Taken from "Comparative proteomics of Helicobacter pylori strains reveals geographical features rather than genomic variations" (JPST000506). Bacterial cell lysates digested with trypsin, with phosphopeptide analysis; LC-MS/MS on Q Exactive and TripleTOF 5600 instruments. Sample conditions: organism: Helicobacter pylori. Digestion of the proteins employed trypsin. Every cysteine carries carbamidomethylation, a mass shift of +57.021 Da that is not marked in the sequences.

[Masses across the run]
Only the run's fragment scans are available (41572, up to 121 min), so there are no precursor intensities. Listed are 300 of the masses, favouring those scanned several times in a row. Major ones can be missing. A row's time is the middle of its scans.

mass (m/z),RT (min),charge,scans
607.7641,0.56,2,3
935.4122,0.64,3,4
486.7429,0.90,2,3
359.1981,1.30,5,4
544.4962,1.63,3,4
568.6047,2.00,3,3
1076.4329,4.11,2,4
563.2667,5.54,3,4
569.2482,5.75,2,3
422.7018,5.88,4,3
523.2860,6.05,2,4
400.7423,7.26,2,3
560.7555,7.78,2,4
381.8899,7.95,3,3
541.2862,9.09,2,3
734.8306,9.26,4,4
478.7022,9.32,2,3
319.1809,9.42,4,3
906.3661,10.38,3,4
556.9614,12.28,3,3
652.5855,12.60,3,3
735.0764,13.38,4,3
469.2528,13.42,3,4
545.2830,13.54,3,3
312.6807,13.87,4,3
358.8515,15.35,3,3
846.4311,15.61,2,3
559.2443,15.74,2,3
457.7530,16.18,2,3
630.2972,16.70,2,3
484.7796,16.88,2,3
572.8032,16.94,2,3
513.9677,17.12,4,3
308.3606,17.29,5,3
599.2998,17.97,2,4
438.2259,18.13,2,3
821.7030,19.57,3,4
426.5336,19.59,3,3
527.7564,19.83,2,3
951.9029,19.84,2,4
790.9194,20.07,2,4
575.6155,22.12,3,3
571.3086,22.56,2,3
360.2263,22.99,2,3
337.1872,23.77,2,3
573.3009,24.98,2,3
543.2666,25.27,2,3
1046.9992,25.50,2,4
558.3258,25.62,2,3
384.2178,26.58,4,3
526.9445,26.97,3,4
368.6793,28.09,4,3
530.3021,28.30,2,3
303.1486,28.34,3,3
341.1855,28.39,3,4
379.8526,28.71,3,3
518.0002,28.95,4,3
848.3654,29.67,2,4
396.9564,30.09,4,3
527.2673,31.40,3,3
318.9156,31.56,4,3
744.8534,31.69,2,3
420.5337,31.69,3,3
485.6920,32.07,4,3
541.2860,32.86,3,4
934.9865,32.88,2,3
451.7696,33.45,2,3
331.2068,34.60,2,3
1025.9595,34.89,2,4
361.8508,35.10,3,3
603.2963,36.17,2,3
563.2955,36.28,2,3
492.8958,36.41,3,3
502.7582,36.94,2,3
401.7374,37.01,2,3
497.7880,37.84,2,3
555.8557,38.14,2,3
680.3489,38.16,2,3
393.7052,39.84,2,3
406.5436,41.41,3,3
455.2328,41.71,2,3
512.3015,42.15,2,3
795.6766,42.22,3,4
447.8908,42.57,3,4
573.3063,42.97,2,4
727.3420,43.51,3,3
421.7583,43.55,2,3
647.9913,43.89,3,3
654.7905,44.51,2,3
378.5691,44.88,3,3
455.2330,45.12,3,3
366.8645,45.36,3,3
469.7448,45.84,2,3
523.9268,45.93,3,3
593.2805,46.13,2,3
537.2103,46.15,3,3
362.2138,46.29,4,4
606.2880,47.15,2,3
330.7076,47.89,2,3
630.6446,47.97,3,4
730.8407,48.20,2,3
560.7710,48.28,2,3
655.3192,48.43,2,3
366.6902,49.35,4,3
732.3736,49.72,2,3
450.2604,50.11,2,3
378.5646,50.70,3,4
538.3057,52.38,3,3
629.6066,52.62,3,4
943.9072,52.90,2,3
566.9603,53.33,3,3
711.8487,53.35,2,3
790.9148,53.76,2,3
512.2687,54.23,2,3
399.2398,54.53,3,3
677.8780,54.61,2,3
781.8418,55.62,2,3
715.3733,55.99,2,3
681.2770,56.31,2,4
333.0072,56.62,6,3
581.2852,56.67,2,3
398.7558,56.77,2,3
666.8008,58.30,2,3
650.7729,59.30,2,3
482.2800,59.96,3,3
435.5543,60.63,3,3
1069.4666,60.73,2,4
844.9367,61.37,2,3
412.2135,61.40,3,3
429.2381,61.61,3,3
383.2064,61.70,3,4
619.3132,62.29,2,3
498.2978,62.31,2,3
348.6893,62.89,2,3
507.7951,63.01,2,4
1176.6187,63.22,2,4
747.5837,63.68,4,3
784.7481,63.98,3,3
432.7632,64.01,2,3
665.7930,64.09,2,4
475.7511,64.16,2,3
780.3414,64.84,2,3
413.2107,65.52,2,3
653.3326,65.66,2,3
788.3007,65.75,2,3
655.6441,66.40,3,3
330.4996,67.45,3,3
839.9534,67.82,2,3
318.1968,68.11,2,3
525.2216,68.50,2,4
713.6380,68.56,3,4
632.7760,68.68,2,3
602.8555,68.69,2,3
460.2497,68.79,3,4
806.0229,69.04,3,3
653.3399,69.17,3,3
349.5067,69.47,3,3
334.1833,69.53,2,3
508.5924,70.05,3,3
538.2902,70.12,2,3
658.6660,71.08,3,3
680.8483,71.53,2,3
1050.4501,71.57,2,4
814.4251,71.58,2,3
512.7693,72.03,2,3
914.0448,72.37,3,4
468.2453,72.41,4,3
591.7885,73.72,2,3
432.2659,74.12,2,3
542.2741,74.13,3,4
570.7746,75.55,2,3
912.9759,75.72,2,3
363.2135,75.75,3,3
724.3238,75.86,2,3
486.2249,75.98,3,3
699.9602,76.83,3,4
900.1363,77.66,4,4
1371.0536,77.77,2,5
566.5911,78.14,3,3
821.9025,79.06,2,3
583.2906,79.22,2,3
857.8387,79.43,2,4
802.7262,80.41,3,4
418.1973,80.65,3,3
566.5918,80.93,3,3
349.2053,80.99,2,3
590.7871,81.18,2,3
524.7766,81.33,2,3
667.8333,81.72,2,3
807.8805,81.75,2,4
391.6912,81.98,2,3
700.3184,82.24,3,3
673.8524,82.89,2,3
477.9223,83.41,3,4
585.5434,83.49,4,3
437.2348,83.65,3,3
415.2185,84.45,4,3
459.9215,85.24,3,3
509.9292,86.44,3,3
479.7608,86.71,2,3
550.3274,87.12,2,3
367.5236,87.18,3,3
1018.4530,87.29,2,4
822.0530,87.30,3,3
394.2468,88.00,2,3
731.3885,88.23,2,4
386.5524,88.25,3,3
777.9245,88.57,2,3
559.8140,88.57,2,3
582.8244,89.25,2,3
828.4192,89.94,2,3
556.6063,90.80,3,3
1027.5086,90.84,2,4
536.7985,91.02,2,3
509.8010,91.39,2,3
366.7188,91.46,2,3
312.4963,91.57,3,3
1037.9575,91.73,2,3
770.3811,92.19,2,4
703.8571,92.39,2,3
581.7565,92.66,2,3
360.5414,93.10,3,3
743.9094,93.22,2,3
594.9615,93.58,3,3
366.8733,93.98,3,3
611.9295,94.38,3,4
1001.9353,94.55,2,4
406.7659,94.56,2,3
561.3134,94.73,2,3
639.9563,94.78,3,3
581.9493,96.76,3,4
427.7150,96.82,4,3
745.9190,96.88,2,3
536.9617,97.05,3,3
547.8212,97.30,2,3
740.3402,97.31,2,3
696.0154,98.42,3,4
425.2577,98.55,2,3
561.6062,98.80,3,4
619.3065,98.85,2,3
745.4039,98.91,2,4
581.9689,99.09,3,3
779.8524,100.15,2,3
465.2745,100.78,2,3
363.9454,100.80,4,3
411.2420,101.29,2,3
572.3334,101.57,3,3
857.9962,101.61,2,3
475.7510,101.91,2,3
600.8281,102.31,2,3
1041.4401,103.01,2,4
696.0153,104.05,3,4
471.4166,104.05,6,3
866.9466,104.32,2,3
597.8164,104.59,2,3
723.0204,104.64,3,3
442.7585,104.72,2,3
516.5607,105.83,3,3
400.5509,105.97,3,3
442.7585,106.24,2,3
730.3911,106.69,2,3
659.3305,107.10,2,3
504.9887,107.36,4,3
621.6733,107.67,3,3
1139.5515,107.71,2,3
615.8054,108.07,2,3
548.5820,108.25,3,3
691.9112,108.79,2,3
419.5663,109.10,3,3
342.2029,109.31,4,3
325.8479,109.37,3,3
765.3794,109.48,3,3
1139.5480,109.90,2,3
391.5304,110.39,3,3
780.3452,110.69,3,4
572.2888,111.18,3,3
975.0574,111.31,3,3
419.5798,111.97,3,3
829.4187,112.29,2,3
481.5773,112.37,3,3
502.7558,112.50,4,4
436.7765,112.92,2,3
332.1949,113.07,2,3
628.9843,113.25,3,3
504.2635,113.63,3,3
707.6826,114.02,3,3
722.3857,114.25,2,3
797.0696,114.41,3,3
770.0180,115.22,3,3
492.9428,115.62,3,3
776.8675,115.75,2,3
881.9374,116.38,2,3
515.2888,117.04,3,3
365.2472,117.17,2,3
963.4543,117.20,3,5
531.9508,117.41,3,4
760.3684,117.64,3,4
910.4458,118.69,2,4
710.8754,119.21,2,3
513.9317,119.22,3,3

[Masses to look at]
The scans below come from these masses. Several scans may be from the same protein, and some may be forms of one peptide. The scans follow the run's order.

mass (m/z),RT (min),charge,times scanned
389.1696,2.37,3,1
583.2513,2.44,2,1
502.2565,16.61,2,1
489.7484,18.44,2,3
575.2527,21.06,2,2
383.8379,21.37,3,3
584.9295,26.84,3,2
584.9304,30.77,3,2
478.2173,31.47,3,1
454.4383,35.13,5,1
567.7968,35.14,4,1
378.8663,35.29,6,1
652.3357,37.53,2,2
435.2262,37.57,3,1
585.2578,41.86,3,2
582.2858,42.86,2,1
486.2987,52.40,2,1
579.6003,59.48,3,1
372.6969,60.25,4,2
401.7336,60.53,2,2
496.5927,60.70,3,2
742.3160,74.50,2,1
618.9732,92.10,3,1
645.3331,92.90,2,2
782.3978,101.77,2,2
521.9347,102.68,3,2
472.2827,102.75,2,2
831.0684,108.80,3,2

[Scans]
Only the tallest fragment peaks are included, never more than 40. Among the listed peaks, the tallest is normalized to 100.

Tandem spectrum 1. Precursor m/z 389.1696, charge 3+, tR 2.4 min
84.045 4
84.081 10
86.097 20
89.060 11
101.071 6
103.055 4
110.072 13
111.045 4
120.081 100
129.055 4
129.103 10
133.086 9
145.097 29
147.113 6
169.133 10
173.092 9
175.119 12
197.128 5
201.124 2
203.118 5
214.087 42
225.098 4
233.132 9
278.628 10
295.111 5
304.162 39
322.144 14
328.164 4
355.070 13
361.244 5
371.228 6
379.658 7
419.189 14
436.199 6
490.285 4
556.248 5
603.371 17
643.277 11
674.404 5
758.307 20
Putative peptide: FM(+15.99)IDSHDER - 99%
Identified fragments:
* 84.045 = immonium E-H2O
* 86.097 = immonium L/I
* 110.072 = immonium H
* 120.081 = immonium F
* 175.119 = y1
* 225.098 = internal SH
* 278.628 = y4++
* 295.111 = b2
* 304.162 = y2
* 322.144 = y5++
* 379.658 = y6++
* 419.189 = y3
* 436.199 = y7++
* 556.248 = y4
* 643.277 = y5
* 758.307 = y6

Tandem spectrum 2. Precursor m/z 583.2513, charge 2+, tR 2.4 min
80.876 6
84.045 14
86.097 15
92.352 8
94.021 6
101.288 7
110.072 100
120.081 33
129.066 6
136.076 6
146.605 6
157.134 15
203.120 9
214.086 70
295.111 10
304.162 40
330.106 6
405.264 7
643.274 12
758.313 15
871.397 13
The same neutral mass as scan 1, in a different charge state and at about the same time. The peaks in common include scan 1's b2, y2, y5 and y6.
Putative peptide: FM(+15.99)IDSHDER - 99%
Identified fragments:
* 84.045 = immonium E-H2O
* 86.097 = immonium L/I
* 110.072 = immonium H
* 120.081 = immonium F
* 295.111 = b2
* 304.162 = y2
* 643.274 = y5
* 758.313 = y6
* 871.397 = y7

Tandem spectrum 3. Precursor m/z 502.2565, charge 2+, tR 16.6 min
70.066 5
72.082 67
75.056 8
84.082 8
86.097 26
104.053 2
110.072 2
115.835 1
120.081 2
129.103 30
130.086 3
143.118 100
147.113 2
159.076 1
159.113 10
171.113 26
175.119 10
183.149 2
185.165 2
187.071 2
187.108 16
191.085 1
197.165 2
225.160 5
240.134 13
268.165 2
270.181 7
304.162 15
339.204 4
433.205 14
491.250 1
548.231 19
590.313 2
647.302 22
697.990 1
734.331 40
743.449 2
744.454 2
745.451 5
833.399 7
Putative peptide: GIVSVDEER - 99%
Identified fragments:
* 72.082 = immonium V
* 86.097 = immonium L/I
* 143.118 = a2
* 159.113 = internal VS-CO
* 171.113 = b2
* 175.119 = y1
* 187.108 = internal VS
* 270.181 = b3
* 304.162 = y2
* 339.204 = b4-H2O
* 433.205 = y3
* 548.231 = y4
* 647.302 = y5
* 734.331 = y6
* 833.399 = y7

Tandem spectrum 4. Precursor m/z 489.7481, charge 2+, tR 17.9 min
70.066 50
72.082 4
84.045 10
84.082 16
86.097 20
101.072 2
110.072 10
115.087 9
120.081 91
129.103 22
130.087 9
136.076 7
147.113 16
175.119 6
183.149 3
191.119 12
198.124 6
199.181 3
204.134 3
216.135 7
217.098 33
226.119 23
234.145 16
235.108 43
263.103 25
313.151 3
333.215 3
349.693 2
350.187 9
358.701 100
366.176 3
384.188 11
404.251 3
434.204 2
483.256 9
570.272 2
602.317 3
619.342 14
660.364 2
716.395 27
Putative peptide: FDPQSAVSK - 99%
Identified fragments:
* 70.066 = immonium P
* 72.082 = immonium V
* 84.045 = immonium Q-NH3
* 84.082 = immonium K-NH3
* 101.072 = immonium Q
* 120.081 = immonium F
* 129.103 = y1-H2O
* 130.087 = y1-NH3
* 147.113 = y1
* 198.124 = internal PQ-CO
* 216.135 = y2-H2O
* 226.119 = internal PQ
* 234.145 = y2
* 235.108 = a2
* 263.103 = b2
* 313.151 = internal PQS
* 333.215 = y3
* 349.693 = y7-H2O++
* 350.187 = y7-NH3++
* 358.701 = y7++
* 384.188 = internal PQSA
* 404.251 = y4
* 483.256 = internal PQSAV
* 602.317 = y6-NH3
* 619.342 = y6
* 716.395 = y7

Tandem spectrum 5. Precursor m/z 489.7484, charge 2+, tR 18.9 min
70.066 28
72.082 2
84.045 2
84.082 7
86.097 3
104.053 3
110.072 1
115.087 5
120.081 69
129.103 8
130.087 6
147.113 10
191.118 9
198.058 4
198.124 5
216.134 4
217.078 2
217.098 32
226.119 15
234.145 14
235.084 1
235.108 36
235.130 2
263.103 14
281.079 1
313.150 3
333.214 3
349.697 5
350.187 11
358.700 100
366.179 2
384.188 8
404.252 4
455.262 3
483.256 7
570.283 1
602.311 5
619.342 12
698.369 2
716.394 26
Same precursor as scan 4. The peaks in common include that scan's b2, y1, y2, y3, y4, y6, y7 and y7++.
Putative peptide: FDPQSAVSK - 99%
Identified fragments:
* 70.066 = immonium P
* 72.082 = immonium V
* 84.045 = immonium Q-NH3
* 84.082 = immonium K-NH3
* 120.081 = immonium F
* 129.103 = y1-H2O
* 130.087 = y1-NH3
* 147.113 = y1
* 198.124 = internal PQ-CO
* 216.134 = y2-H2O
* 226.119 = internal PQ
* 234.145 = y2
* 235.108 = a2
* 263.103 = b2
* 313.150 = internal PQS
* 333.214 = y3
* 349.697 = y7-H2O++
* 350.187 = y7-NH3++
* 358.700 = y7++
* 384.188 = internal PQSA
* 404.252 = y4
* 483.256 = internal PQSAV
* 602.311 = y6-NH3
* 619.342 = y6
* 716.394 = y7

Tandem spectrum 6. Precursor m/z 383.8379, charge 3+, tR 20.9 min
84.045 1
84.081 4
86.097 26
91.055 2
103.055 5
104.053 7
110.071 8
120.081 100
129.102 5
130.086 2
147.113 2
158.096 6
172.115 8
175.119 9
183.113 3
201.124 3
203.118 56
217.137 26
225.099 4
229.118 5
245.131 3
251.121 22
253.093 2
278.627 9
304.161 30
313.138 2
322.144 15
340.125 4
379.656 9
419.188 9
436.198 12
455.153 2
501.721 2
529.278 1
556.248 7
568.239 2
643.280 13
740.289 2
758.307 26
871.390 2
Relative to scan 1, the neutral mass is about 16.00 Da lighter. Recurring here: that scan's y3, y4, y4++, y5, y5++, y6, y6++ and y7++.
Putative peptide: FMIDSHDER - 99%
Identified fragments:
* 84.045 = immonium E-H2O
* 86.097 = immonium L/I
* 104.053 = immonium M
* 110.071 = immonium H
* 120.081 = immonium F
* 175.119 = y1
* 201.124 = internal ID-CO
* 217.137 = internal MI-CO
* 225.099 = internal SH
* 229.118 = internal ID
* 245.131 = internal MI
* 251.121 = a2
* 253.093 = internal HD
* 278.627 = y4++
* 304.161 = y2
* 313.138 = y5-H2O++
* 322.144 = y5++
* 340.125 = internal DSH
* 379.656 = y6++
* 419.188 = y3
* 436.198 = y7++
* 455.153 = internal DSHD
* 501.721 = y8++
* 556.248 = y4
* 643.280 = y5
* 740.289 = y6-H2O
* 758.307 = y6
* 871.390 = y7

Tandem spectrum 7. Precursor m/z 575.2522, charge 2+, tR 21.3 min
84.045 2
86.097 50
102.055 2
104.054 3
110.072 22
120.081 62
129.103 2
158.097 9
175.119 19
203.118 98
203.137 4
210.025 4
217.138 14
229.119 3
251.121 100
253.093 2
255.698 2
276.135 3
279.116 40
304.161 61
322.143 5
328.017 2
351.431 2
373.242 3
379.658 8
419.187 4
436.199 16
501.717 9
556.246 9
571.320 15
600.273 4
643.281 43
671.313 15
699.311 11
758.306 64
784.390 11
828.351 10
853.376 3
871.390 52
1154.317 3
Same neutral mass as scan 6, at another charge and at about the same time. The peaks in common include scan 6's y4, y5, y5++, y6, y6++, y7, y7++ and y8++.
Putative peptide: FMIDSHDER - 99%
Identified fragments:
* 84.045 = immonium E-H2O
* 86.097 = immonium L/I
* 102.055 = immonium E
* 104.054 = immonium M
* 110.072 = immonium H
* 120.081 = immonium F
* 175.119 = y1
* 229.119 = internal ID
* 251.121 = a2
* 253.093 = internal HD
* 279.116 = b2
* 304.161 = y2
* 322.143 = y5++
* 379.658 = y6++
* 419.187 = y3
* 436.199 = y7++
* 501.717 = y8++
* 556.246 = y4
* 643.281 = y5
* 758.306 = y6
* 853.376 = y7-H2O
* 871.390 = y7

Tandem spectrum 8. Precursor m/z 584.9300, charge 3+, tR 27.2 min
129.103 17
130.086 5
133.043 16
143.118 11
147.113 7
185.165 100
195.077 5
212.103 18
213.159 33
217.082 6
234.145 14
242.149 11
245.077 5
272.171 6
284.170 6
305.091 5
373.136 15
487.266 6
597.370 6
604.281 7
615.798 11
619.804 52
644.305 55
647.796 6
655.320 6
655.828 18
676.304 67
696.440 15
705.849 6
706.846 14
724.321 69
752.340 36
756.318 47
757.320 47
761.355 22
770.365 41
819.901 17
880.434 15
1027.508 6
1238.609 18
Putative peptide: AGICGSCAMM(+15.99)VNGRPR - 45%; or AGICGSCAM(+15.99)MVNGRPR - 40%
Identified fragments (first sequence):
* 133.043 = immonium C(cam)
* 242.149 = b3
* 272.171 = y2
* 604.281 = y10++
* 615.798 = y11-CH4SO++
* 644.305 = y12-CH4SO++
* 647.796 = y11++
* 676.304 = y12++
* 724.321 = y13-CH4SO++
* 756.318 = y13++

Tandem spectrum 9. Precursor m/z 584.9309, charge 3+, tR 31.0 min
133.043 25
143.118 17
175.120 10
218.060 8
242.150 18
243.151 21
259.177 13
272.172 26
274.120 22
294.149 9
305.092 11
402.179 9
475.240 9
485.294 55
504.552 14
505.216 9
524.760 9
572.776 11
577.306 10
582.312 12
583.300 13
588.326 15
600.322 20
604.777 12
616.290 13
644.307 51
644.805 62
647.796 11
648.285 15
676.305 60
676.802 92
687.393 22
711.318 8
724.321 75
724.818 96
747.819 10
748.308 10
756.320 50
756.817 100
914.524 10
Putative peptide: AGICGSCAM(+15.99)MVNGRPR - 50%; or AGICGSCAMM(+15.99)VNGRPR - 35%
Identified fragments (first sequence):
* 133.043 = immonium C(cam)
* 175.120 = y1
* 242.150 = b3
* 243.151 = y4++
* 272.172 = y2
* 305.092 = internal CGS
* 402.179 = b4
* 485.294 = y4
* 504.552 = y13+++
* 582.312 = y5-NH3
* 644.307 = y12-CH4SO++
* 644.805 = y12-CH4SO++ 13C
* 647.796 = y11++
* 676.305 = y12++
* 676.802 = y12++ 13C
* 724.321 = y13-CH4SO++
* 724.818 = y13-CH4SO++ 13C
* 756.320 = y13++

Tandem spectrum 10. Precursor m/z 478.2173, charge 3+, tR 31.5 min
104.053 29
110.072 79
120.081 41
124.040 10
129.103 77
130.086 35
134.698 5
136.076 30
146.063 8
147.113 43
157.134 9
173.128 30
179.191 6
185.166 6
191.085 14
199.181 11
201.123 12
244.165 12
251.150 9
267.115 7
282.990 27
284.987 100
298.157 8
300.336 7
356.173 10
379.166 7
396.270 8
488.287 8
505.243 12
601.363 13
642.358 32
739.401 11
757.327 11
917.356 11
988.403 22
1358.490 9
Putative peptide: MSLIACHDTCPK - 99%
Identified fragments:
* 104.053 = immonium M
* 110.072 = immonium H
* 129.103 = y1-H2O
* 130.086 = y1-NH3
* 147.113 = y1
* 191.085 = a2
* 244.165 = y2
* 379.166 = y6++
* 505.243 = y4
* 757.327 = y6
* 917.356 = y7
* 988.403 = y8

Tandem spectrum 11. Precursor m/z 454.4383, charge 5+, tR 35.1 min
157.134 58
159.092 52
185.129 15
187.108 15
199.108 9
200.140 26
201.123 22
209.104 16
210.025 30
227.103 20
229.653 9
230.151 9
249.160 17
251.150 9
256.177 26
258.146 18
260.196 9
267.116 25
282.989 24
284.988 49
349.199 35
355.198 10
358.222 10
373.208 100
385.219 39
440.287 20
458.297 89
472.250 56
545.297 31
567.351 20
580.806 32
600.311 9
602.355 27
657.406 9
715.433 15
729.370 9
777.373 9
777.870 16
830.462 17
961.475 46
Putative peptide: RVESWAHSKEEVDITKPEK - 90%
Identified fragments:
* 159.092 = immonium W
* 187.108 = y3++
* 256.177 = b2
* 258.146 = y2-H2O
* 355.198 = y3-H2O
* 358.222 = y6++
* 373.208 = y3
* 385.219 = b3
* 440.287 = internal ITKP
* 472.250 = b4
* 602.355 = y5
* 715.433 = y6
* 729.370 = b6
* 777.373 = b13++
* 777.870 = b13++ 13C
* 830.462 = y7

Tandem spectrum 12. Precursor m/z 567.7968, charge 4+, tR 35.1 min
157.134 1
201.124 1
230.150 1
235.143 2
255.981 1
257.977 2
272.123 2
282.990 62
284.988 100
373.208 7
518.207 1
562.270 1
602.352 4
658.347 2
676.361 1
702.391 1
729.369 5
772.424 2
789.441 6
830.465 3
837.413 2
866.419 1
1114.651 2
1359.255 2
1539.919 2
Same neutral mass as scan 11, in a different charge state and at about the same time. Shared peaks include scan 11's b6, y3, y5 and y7.
Putative peptide: RVESWAHSKEEVDITKPEK - 90%
Identified fragments:
* 373.208 = y3
* 602.352 = y5
* 658.347 = y11++
* 729.369 = b6
* 830.465 = y7
* 866.419 = b7

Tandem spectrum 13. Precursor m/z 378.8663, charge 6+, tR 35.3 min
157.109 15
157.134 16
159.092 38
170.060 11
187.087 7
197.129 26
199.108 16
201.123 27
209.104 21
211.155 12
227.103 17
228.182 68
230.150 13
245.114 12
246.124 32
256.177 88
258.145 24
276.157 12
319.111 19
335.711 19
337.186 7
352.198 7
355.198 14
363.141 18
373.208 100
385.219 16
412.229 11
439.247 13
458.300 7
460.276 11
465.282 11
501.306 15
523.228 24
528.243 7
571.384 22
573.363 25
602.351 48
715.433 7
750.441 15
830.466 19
Same neutral mass as scan 11, at another charge and at about the same time. Shared peaks include scan 11's b2, b3, y3, y5, y6 and y7.
Putative peptide: RVESWAHSKEEVDITKPEK - 99%
Identified fragments:
* 159.092 = immonium W
* 199.108 = internal PE-CO
* 209.104 = internal AH
* 227.103 = internal PE
* 228.182 = a2
* 230.150 = internal TK
* 256.177 = b2
* 258.145 = y2-H2O
* 276.157 = y2
* 355.198 = y3-H2O
* 373.208 = y3
* 385.219 = b3
* 439.247 = y11+++
* 501.306 = y4
* 602.351 = y5
* 715.433 = y6
* 830.466 = y7

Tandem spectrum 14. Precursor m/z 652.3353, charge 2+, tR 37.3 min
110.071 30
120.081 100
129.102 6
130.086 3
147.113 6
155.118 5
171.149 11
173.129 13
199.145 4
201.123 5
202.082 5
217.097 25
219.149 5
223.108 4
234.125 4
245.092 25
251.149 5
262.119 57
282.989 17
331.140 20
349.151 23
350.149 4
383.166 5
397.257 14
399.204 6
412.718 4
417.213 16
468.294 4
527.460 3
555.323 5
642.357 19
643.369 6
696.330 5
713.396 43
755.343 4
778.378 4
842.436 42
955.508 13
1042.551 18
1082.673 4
Putative peptide: FNSLEASSAHLK - 99%
Identified fragments:
* 110.071 = immonium H
* 120.081 = immonium F
* 129.102 = y1-H2O
* 130.086 = y1-NH3
* 147.113 = y1
* 173.129 = internal SL-CO
* 201.123 = internal SL
* 202.082 = internal NS
* 234.125 = a2
* 245.092 = b2-NH3
* 251.149 = internal HL
* 262.119 = b2
* 331.140 = b3-H2O
* 349.151 = b3
* 383.166 = internal SSAH
* 397.257 = y3
* 412.718 = y8-H2O++
* 468.294 = y4
* 555.323 = y5
* 642.357 = y6
* 713.396 = y7
* 842.436 = y8
* 1042.551 = y10

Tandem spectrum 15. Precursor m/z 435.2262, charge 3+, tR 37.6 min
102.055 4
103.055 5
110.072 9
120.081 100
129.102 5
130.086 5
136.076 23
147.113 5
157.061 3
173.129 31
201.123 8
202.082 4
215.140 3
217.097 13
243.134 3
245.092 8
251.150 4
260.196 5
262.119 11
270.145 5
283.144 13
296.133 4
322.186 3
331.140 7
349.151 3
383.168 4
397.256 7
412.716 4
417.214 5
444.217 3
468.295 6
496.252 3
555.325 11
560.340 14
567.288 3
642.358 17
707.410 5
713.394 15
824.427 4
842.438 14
Same neutral mass as scan 14, in a different charge state and at about the same time. Shared peaks include scan 14's b3, y1, y3, y4, y5, y6, y7 and y8.
Putative peptide: FNSLEASSAHLK - 99%
Identified fragments:
* 102.055 = immonium E
* 110.072 = immonium H
* 120.081 = immonium F
* 129.102 = y1-H2O
* 130.086 = y1-NH3
* 147.113 = y1
* 173.129 = internal SL-CO
* 201.123 = internal SL
* 202.082 = internal NS
* 215.140 = internal LE-CO
* 243.134 = internal LE
* 245.092 = b2-NH3
* 251.150 = internal HL
* 260.196 = y2
* 262.119 = b2
* 296.133 = internal SAH
* 322.186 = internal AHL
* 331.140 = b3-H2O
* 349.151 = b3
* 383.168 = internal SSAH
* 397.256 = y3
* 412.716 = y8-H2O++
* 468.295 = y4
* 555.325 = y5
* 642.358 = y6
* 713.394 = y7
* 824.427 = y8-H2O
* 842.438 = y8

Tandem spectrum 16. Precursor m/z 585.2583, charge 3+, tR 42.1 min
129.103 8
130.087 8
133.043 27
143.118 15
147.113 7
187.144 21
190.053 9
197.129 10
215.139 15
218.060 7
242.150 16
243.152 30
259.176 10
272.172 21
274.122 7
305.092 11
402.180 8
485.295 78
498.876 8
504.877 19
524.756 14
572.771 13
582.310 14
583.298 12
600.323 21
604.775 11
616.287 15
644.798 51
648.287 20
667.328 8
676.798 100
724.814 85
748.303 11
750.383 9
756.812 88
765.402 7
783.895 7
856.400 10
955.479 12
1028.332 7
Putative peptide: AGICGSCAM(+15.99)MVN(+0.98)GRPR - 70%; or AGICGSCAMM(+15.99)VN(+0.98)GRPR - 30%
Identified fragments (first sequence):
* 133.043 = immonium C(cam)
* 218.060 = internal CG
* 242.150 = b3
* 243.152 = y4++
* 272.172 = y2
* 274.122 = internal IC
* 305.092 = internal CGS
* 402.180 = b4
* 485.295 = y4
* 504.877 = y13+++
* 524.756 = y9++
* 572.771 = y10-CH4SO++
* 583.298 = y5-NH3
* 600.323 = y5
* 604.775 = y10++
* 616.287 = y11-CH4SO++
* 644.798 = y12-CH4SO++
* 648.287 = y11++
* 676.798 = y12++
* 724.814 = y13-CH4SO++
* 748.303 = y13-NH3++
* 756.812 = y13++

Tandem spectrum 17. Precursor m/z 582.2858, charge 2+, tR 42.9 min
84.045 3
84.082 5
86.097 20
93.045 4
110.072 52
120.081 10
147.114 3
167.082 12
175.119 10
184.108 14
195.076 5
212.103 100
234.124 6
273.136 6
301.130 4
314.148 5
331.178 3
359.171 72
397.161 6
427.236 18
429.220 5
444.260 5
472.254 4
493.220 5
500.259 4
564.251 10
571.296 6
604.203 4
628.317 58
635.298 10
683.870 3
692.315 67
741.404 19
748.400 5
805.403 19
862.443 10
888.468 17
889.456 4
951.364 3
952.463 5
Putative peptide: PNFIGAAGM(+15.99)NR - 99%
Identified fragments:
* 86.097 = immonium L/I
* 120.081 = immonium F
* 175.119 = y1
* 184.108 = a2
* 195.076 = b2-NH3
* 212.103 = b2
* 331.178 = a3
* 359.171 = b3
* 429.220 = y4-CH4SO
* 444.260 = a4
* 472.254 = b4
* 493.220 = y4
* 500.259 = y5-CH4SO
* 564.251 = y5
* 571.296 = y6-CH4SO
* 628.317 = y7-CH4SO
* 635.298 = y6
* 692.315 = y7
* 741.404 = y8-CH4SO
* 805.403 = y8
* 888.468 = y9-CH4SO
* 952.463 = y9

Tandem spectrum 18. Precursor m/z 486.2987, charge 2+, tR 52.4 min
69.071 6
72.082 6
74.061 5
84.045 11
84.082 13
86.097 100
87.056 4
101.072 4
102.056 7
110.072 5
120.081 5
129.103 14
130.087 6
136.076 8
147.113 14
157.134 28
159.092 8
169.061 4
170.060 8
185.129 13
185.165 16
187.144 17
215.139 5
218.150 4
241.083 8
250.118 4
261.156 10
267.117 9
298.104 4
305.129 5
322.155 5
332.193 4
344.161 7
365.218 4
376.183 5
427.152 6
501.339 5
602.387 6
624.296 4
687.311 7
Putative peptide: IANATGLALK - 45%; or IANATGLAIK - 45%
Identified fragments (first sequence):
* 74.061 = immonium T
* 84.082 = immonium K-NH3
* 86.097 = immonium L/I
* 87.056 = immonium N
* 129.103 = y1-H2O
* 130.087 = y1-NH3
* 147.113 = y1
* 157.134 = a2
* 185.129 = b2
* 501.339 = y5
* 602.387 = y6

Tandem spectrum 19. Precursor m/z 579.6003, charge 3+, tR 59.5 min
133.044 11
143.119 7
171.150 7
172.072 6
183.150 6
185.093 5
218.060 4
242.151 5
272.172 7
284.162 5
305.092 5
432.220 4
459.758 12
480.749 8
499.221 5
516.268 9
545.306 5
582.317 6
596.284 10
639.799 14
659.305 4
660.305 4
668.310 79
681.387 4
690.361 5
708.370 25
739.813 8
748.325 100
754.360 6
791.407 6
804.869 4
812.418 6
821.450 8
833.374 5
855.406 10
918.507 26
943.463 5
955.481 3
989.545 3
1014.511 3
Putative peptide: AGICGSCAMMVNGRPR - 99%
Identified fragments:
* 133.044 = immonium C(cam)
* 172.072 = internal NG
* 218.060 = internal CG
* 242.151 = b3
* 272.172 = y2
* 305.092 = internal CGS
* 480.749 = y8++
* 499.221 = y13+++
* 516.268 = y9++
* 582.317 = y5-NH3
* 596.284 = y10++
* 639.799 = y11++
* 659.305 = y12-H2O++
* 668.310 = y12++
* 681.387 = y6-NH3
* 739.813 = y13-NH3++
* 748.325 = y13++
* 804.869 = y14++
* 812.418 = y7-NH3
* 833.374 = y15++
* 943.463 = y8-NH3

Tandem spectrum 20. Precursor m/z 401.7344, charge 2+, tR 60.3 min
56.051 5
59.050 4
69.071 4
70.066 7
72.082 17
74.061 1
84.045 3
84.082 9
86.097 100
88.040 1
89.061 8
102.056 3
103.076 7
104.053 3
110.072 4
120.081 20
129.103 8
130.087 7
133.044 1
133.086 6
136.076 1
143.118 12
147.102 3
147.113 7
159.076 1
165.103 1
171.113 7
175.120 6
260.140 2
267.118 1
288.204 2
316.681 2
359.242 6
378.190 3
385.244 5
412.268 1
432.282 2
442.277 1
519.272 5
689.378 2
Putative peptide: IGLCAIR - 99%
Identified fragments:
* 86.097 = immonium L/I
* 133.044 = immonium C(cam)
* 143.118 = a2
* 171.113 = b2
* 175.120 = y1
* 260.140 = y4++
* 288.204 = y2
* 316.681 = y5++
* 359.242 = y3
* 519.272 = y4
* 689.378 = y6

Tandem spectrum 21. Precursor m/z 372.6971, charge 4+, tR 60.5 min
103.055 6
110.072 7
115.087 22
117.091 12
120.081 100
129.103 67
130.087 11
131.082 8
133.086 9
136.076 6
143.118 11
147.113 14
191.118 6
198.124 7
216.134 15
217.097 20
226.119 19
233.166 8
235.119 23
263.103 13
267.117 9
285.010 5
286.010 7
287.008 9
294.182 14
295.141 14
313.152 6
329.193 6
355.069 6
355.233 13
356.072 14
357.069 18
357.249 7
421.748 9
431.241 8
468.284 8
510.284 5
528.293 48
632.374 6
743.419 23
Compared with scan 5, the neutral mass is about 509.28 Da heavier. The peaks in common include that scan's b2 and y1. Moved by the same mass: that scan's y2 to 743.419 (y6 here).
Putative peptide: FDPQSAVSKPHFK - 99%
Identified fragments:
* 110.072 = immonium H
* 120.081 = immonium F
* 129.103 = y1-H2O
* 130.087 = y1-NH3
* 147.113 = y1
* 263.103 = b2
* 294.182 = y2
* 295.141 = internal PQS-H2O
* 313.152 = internal PQS
* 421.748 = y7++
* 431.241 = y3
* 510.284 = y4-H2O
* 528.293 = y4
* 743.419 = y6

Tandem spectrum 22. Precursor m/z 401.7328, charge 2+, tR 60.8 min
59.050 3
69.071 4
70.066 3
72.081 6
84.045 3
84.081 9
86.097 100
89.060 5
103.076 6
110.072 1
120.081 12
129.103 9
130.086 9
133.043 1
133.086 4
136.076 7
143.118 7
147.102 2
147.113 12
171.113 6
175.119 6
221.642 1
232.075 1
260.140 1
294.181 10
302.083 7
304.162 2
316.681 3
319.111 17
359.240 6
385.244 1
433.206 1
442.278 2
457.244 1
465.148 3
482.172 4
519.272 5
Same precursor as scan 20. Recurring here: that scan's b2, y1, y3, y4, y4++ and y5++.
Putative peptide: IGLCAIR - 95%
Identified fragments:
* 86.097 = immonium L/I
* 133.043 = immonium C(cam)
* 143.118 = a2
* 171.113 = b2
* 175.119 = y1
* 232.075 = internal CA
* 260.140 = y4++
* 316.681 = y5++
* 359.240 = y3
* 519.272 = y4

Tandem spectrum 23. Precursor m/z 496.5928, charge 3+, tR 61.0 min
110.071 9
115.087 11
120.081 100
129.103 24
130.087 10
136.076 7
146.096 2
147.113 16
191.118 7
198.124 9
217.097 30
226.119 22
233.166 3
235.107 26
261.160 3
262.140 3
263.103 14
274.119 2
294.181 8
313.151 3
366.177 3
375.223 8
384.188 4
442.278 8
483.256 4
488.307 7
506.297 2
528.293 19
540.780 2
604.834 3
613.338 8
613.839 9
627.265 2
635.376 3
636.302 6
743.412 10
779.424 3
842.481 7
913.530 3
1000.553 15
The same neutral mass as scan 21, at another charge and at about the same time. Shared peaks include that scan's b2, y1, y2, y4 and y6.
Putative peptide: FDPQSAVSKPHFK - 99%
Identified fragments:
* 110.071 = immonium H
* 120.081 = immonium F
* 129.103 = y1-H2O
* 130.087 = y1-NH3
* 147.113 = y1
* 198.124 = internal PQ-CO
* 226.119 = internal PQ
* 235.107 = a2
* 263.103 = b2
* 294.181 = y2
* 313.151 = internal PQS
* 384.188 = internal PQSA
* 483.256 = internal PQSAV
* 528.293 = y4
* 604.834 = y11-NH3++
* 613.338 = y11++
* 613.839 = y11++ 13C
* 743.412 = y6
* 842.481 = y7
* 913.530 = y8
* 1000.553 = y9

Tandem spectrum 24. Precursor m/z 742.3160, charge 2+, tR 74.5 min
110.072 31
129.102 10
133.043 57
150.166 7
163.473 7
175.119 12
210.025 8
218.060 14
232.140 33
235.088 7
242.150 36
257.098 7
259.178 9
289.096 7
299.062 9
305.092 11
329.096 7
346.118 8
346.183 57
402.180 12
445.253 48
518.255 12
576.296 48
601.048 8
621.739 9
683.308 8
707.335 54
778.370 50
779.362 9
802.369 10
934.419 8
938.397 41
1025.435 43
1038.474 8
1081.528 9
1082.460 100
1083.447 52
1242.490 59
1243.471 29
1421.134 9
Putative peptide: AGICGSCAMMVNGR - 99%
Identified fragments:
* 133.043 = immonium C(cam)
* 175.119 = y1
* 218.060 = internal CG
* 232.140 = y2
* 242.150 = b3
* 305.092 = internal CGS
* 346.183 = y3
* 402.180 = b4
* 445.253 = y4
* 576.296 = y5
* 621.739 = y11++
* 707.335 = y6
* 778.370 = y7
* 938.397 = y8
* 1025.435 = y9
* 1082.460 = y10
* 1242.490 = y11

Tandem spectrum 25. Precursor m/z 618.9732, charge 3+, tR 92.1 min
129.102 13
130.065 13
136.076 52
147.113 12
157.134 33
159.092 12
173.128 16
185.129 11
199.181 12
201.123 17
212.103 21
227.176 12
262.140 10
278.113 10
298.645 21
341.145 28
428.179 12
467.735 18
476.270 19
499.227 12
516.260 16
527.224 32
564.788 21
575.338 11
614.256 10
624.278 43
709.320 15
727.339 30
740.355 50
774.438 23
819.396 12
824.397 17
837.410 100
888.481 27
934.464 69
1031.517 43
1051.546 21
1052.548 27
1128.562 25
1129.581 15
Putative peptide: ISPNEWPPPPPTEEHK - 90%
Identified fragments:
* 129.102 = y1-H2O
* 147.113 = y1
* 159.092 = immonium W
* 173.128 = a2
* 201.123 = b2
* 212.103 = internal PN
* 341.145 = internal PNE
* 428.179 = internal SPNE
* 467.735 = y8++
* 516.260 = y9++
* 527.224 = internal PNEW
* 564.788 = y10++
* 624.278 = internal PNEWP
* 727.339 = b6
* 740.355 = y6
* 819.396 = y7-H2O
* 824.397 = b7
* 837.410 = y7
* 934.464 = y8
* 1031.517 = y9
* 1128.562 = y10

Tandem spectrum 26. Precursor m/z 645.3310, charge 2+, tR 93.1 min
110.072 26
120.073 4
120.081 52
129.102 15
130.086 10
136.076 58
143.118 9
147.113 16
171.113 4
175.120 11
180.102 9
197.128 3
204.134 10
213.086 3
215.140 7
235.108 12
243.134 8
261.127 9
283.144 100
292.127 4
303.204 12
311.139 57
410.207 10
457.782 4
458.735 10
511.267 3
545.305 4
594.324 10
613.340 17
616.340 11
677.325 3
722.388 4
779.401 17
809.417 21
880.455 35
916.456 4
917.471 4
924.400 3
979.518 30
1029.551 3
Putative peptide: FYVASQYQVGK - 99%
Identified fragments:
* 120.081 = immonium F
* 129.102 = y1-H2O
* 130.086 = y1-NH3
* 136.076 = immonium Y
* 143.118 = internal VA-CO
* 147.113 = y1
* 171.113 = internal VA
* 204.134 = y2
* 283.144 = a2
* 292.127 = internal QY
* 303.204 = y3
* 311.139 = b2
* 410.207 = b3
* 594.324 = y5
* 722.388 = y6
* 809.417 = y7
* 880.455 = y8
* 979.518 = y9
Likely interfering peptide: LM(+15.99)LHYAGELAR/2 at m/z 645.34, with y1 175.120, b2 261.127, b4 511.267, y5 545.305, y6 616.340, y7 779.401, y9 1029.551

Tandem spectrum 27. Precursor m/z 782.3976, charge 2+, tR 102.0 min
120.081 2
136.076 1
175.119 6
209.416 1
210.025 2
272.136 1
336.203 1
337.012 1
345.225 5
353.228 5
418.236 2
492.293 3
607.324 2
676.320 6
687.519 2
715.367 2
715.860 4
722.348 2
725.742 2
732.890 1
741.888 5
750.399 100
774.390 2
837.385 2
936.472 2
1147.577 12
Putative peptide: LM(+15.99)RPNFIGAAGMNR - 90%
Identified fragments:
* 120.081 = immonium F
* 175.119 = y1
* 272.136 = y2-NH3
* 353.228 = b3-CH4SO
* 676.320 = y7
* 750.399 = prec-CH4SO++
* 936.472 = y9
* 1147.577 = y11

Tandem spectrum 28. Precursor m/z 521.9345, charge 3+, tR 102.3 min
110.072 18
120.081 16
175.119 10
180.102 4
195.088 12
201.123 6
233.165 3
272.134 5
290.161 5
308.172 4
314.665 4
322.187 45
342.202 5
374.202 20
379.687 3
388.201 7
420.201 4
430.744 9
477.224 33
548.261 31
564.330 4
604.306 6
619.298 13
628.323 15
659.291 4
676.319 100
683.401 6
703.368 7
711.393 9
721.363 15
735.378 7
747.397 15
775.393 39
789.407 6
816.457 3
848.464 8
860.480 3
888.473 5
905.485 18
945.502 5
Putative peptide: LM(+15.99)RPNFIGAAGMNR - 99%
Identified fragments:
* 120.081 = immonium F
* 175.119 = y1
* 272.134 = y2-NH3
* 314.665 = b5++
* 379.687 = b6-NH3++
* 388.201 = b6++
* 420.201 = y3
* 477.224 = y4
* 548.261 = y5
* 619.298 = y6
* 628.323 = b5
* 659.291 = y7-NH3
* 676.319 = y7
* 711.393 = b6-CH4SO
* 747.397 = a6
* 775.393 = b6
* 789.407 = y8
* 860.480 = a7
* 888.473 = b7
* 945.502 = b8
Likely interfering peptide: HGINIADFR/2 at m/z 521.78, with b2 195.088, b3 308.172, y2 322.187, b7 721.363, y6 735.378, y7 848.464, y8 905.485

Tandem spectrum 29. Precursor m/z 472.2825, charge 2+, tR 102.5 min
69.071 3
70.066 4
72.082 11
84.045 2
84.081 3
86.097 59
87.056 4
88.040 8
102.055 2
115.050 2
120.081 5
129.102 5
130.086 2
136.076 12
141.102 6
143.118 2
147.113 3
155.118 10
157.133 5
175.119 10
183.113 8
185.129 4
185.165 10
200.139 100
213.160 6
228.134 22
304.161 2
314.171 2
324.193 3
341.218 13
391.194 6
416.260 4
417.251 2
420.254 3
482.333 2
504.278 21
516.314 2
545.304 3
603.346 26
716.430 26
Putative peptide: NILVLSER - 99%
Identified fragments:
* 72.082 = immonium V
* 84.045 = immonium E-H2O
* 86.097 = immonium L/I
* 87.056 = a1
* 102.055 = immonium E
* 175.119 = y1
* 185.165 = internal LV-CO
* 200.139 = a2
* 213.160 = internal LV
* 228.134 = b2
* 304.161 = y2
* 324.193 = b3-NH3
* 341.218 = b3
* 391.194 = y3
* 504.278 = y4
* 603.346 = y5
* 716.430 = y6

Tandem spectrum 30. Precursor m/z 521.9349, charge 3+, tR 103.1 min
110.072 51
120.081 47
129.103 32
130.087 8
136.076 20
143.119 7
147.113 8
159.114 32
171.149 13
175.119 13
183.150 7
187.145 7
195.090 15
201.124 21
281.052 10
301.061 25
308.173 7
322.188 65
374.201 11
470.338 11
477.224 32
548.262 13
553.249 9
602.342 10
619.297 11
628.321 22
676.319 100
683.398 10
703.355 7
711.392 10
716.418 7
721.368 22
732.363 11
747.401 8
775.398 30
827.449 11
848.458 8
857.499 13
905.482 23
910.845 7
Same precursor as scan 28. Recurring here: that scan's b5, b6, y1, y4, y5, y6 and y7.
Putative peptide: LM(+15.99)RPNFIGAAGMNR - 99%
Identified fragments:
* 120.081 = immonium F
* 175.119 = y1
* 477.224 = y4
* 548.262 = y5
* 619.297 = y6
* 628.321 = b5
* 676.319 = y7
* 711.392 = b6-CH4SO
* 747.401 = a6
* 775.398 = b6

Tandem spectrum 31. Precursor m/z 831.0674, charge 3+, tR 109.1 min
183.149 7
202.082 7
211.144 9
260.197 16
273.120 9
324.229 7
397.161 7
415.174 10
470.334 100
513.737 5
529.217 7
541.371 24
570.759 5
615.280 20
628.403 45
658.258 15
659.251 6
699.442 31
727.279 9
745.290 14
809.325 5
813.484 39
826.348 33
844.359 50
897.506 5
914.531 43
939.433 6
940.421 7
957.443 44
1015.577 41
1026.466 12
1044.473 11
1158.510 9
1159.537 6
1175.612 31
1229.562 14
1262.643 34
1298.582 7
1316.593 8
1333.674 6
Putative peptide: NYHNESVISNASCTTNASAPLLK - 99%
Identified fragments:
* 183.149 = internal PL-CO
* 202.082 = internal SN
* 211.144 = internal PL
* 260.197 = y2
* 273.120 = internal SNA
* 324.229 = internal PLL
* 397.161 = b3-H2O
* 415.174 = b3
* 470.334 = y4
* 513.737 = b9-H2O++
* 529.217 = b4
* 541.371 = y5
* 570.759 = b10-H2O++
* 615.280 = b11++
* 628.403 = y6
* 658.258 = b5
* 699.442 = y7
* 727.279 = b6-H2O
* 745.290 = b6
* 813.484 = y8
* 826.348 = b7-H2O
* 844.359 = b7
* 897.506 = y9-NH3
* 914.531 = y9
* 939.433 = b8-H2O
* 940.421 = b8-NH3
* 957.443 = b8
* 1015.577 = y10
* 1026.466 = b9-H2O
* 1044.473 = b9
* 1158.510 = b10
* 1175.612 = y11
* 1229.562 = b11
* 1262.643 = y12
* 1298.582 = b12-H2O
* 1316.593 = b12
* 1333.674 = y13

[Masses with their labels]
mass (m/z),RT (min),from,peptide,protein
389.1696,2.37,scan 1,FM(+15.99)IDSHDER,frdB
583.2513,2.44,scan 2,FM(+15.99)IDSHDER,frdB
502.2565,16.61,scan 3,GIVSVDEER,a variant or close relative of gap
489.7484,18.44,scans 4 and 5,FDPQSAVSK,frdB
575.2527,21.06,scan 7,FMIDSHDER,frdB
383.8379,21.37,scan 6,FMIDSHDER,frdB
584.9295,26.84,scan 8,AGICGSCAMM(+15.99)VNGRPR (site uncertain),frdB
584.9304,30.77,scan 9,AGICGSCAM(+15.99)MVNGRPR (site uncertain),frdB
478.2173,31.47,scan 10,MSLIACHDTCPK,frdB
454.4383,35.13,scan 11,RVESWAHSKEEVDITKPEK,a variant or close relative of frdB
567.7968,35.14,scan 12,RVESWAHSKEEVDITKPEK,a variant or close relative of frdB
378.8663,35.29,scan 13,RVESWAHSKEEVDITKPEK,a variant or close relative of frdB
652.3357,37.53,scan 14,FNSLEASSAHLK,gap
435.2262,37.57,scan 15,FNSLEASSAHLK,gap
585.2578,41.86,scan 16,AGICGSCAM(+15.99)MVN(+0.98)GRPR (site uncertain),frdB
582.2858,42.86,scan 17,PNFIGAAGM(+15.99)NR,frdB
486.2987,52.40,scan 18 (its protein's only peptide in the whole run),IANATGLALK (I or L uncertain),Uncharacterized protein (A0A496H4M8) (rests on one peptide)
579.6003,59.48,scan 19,AGICGSCAMMVNGRPR,frdB
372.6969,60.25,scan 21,FDPQSAVSKPHFK,frdB
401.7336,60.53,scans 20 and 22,IGLCAIR,gap
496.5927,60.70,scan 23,FDPQSAVSKPHFK,frdB
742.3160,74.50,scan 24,AGICGSCAMMVNGR,frdB
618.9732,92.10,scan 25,ISPNEWPPPPPTEEHK,Chemotaxis protein (A0AAE7PHN8)
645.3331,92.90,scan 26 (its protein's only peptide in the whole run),FYVASQYQVGK,Outer membrane protein (A0A2T6PFA7) (rests on one peptide)
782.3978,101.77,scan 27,LM(+15.99)RPNFIGAAGMNR,frdB
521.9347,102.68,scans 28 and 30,LM(+15.99)RPNFIGAAGMNR,frdB
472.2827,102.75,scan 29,NILVLSER,gap
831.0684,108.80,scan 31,NYHNESVISNASCTTNASAPLLK,a variant or close relative of gap

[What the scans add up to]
- Scans 1, 2, 4, 5, 6, 7, 8, 9, 10, 11, 12, 13, 16, 17, 19, 21, 23, 24, 27, 28 and 30: 9 peptides of Fumarate reductase iron-sulfur subunit (frdB, O06914) or of its close relatives.
- Scans 3, 14, 15, 20, 22, 29 and 31: 5 peptides of Type I glyceraldehyde-3-phosphate dehydrogenase (gap, A0A7K1NZP3) or of its close relatives.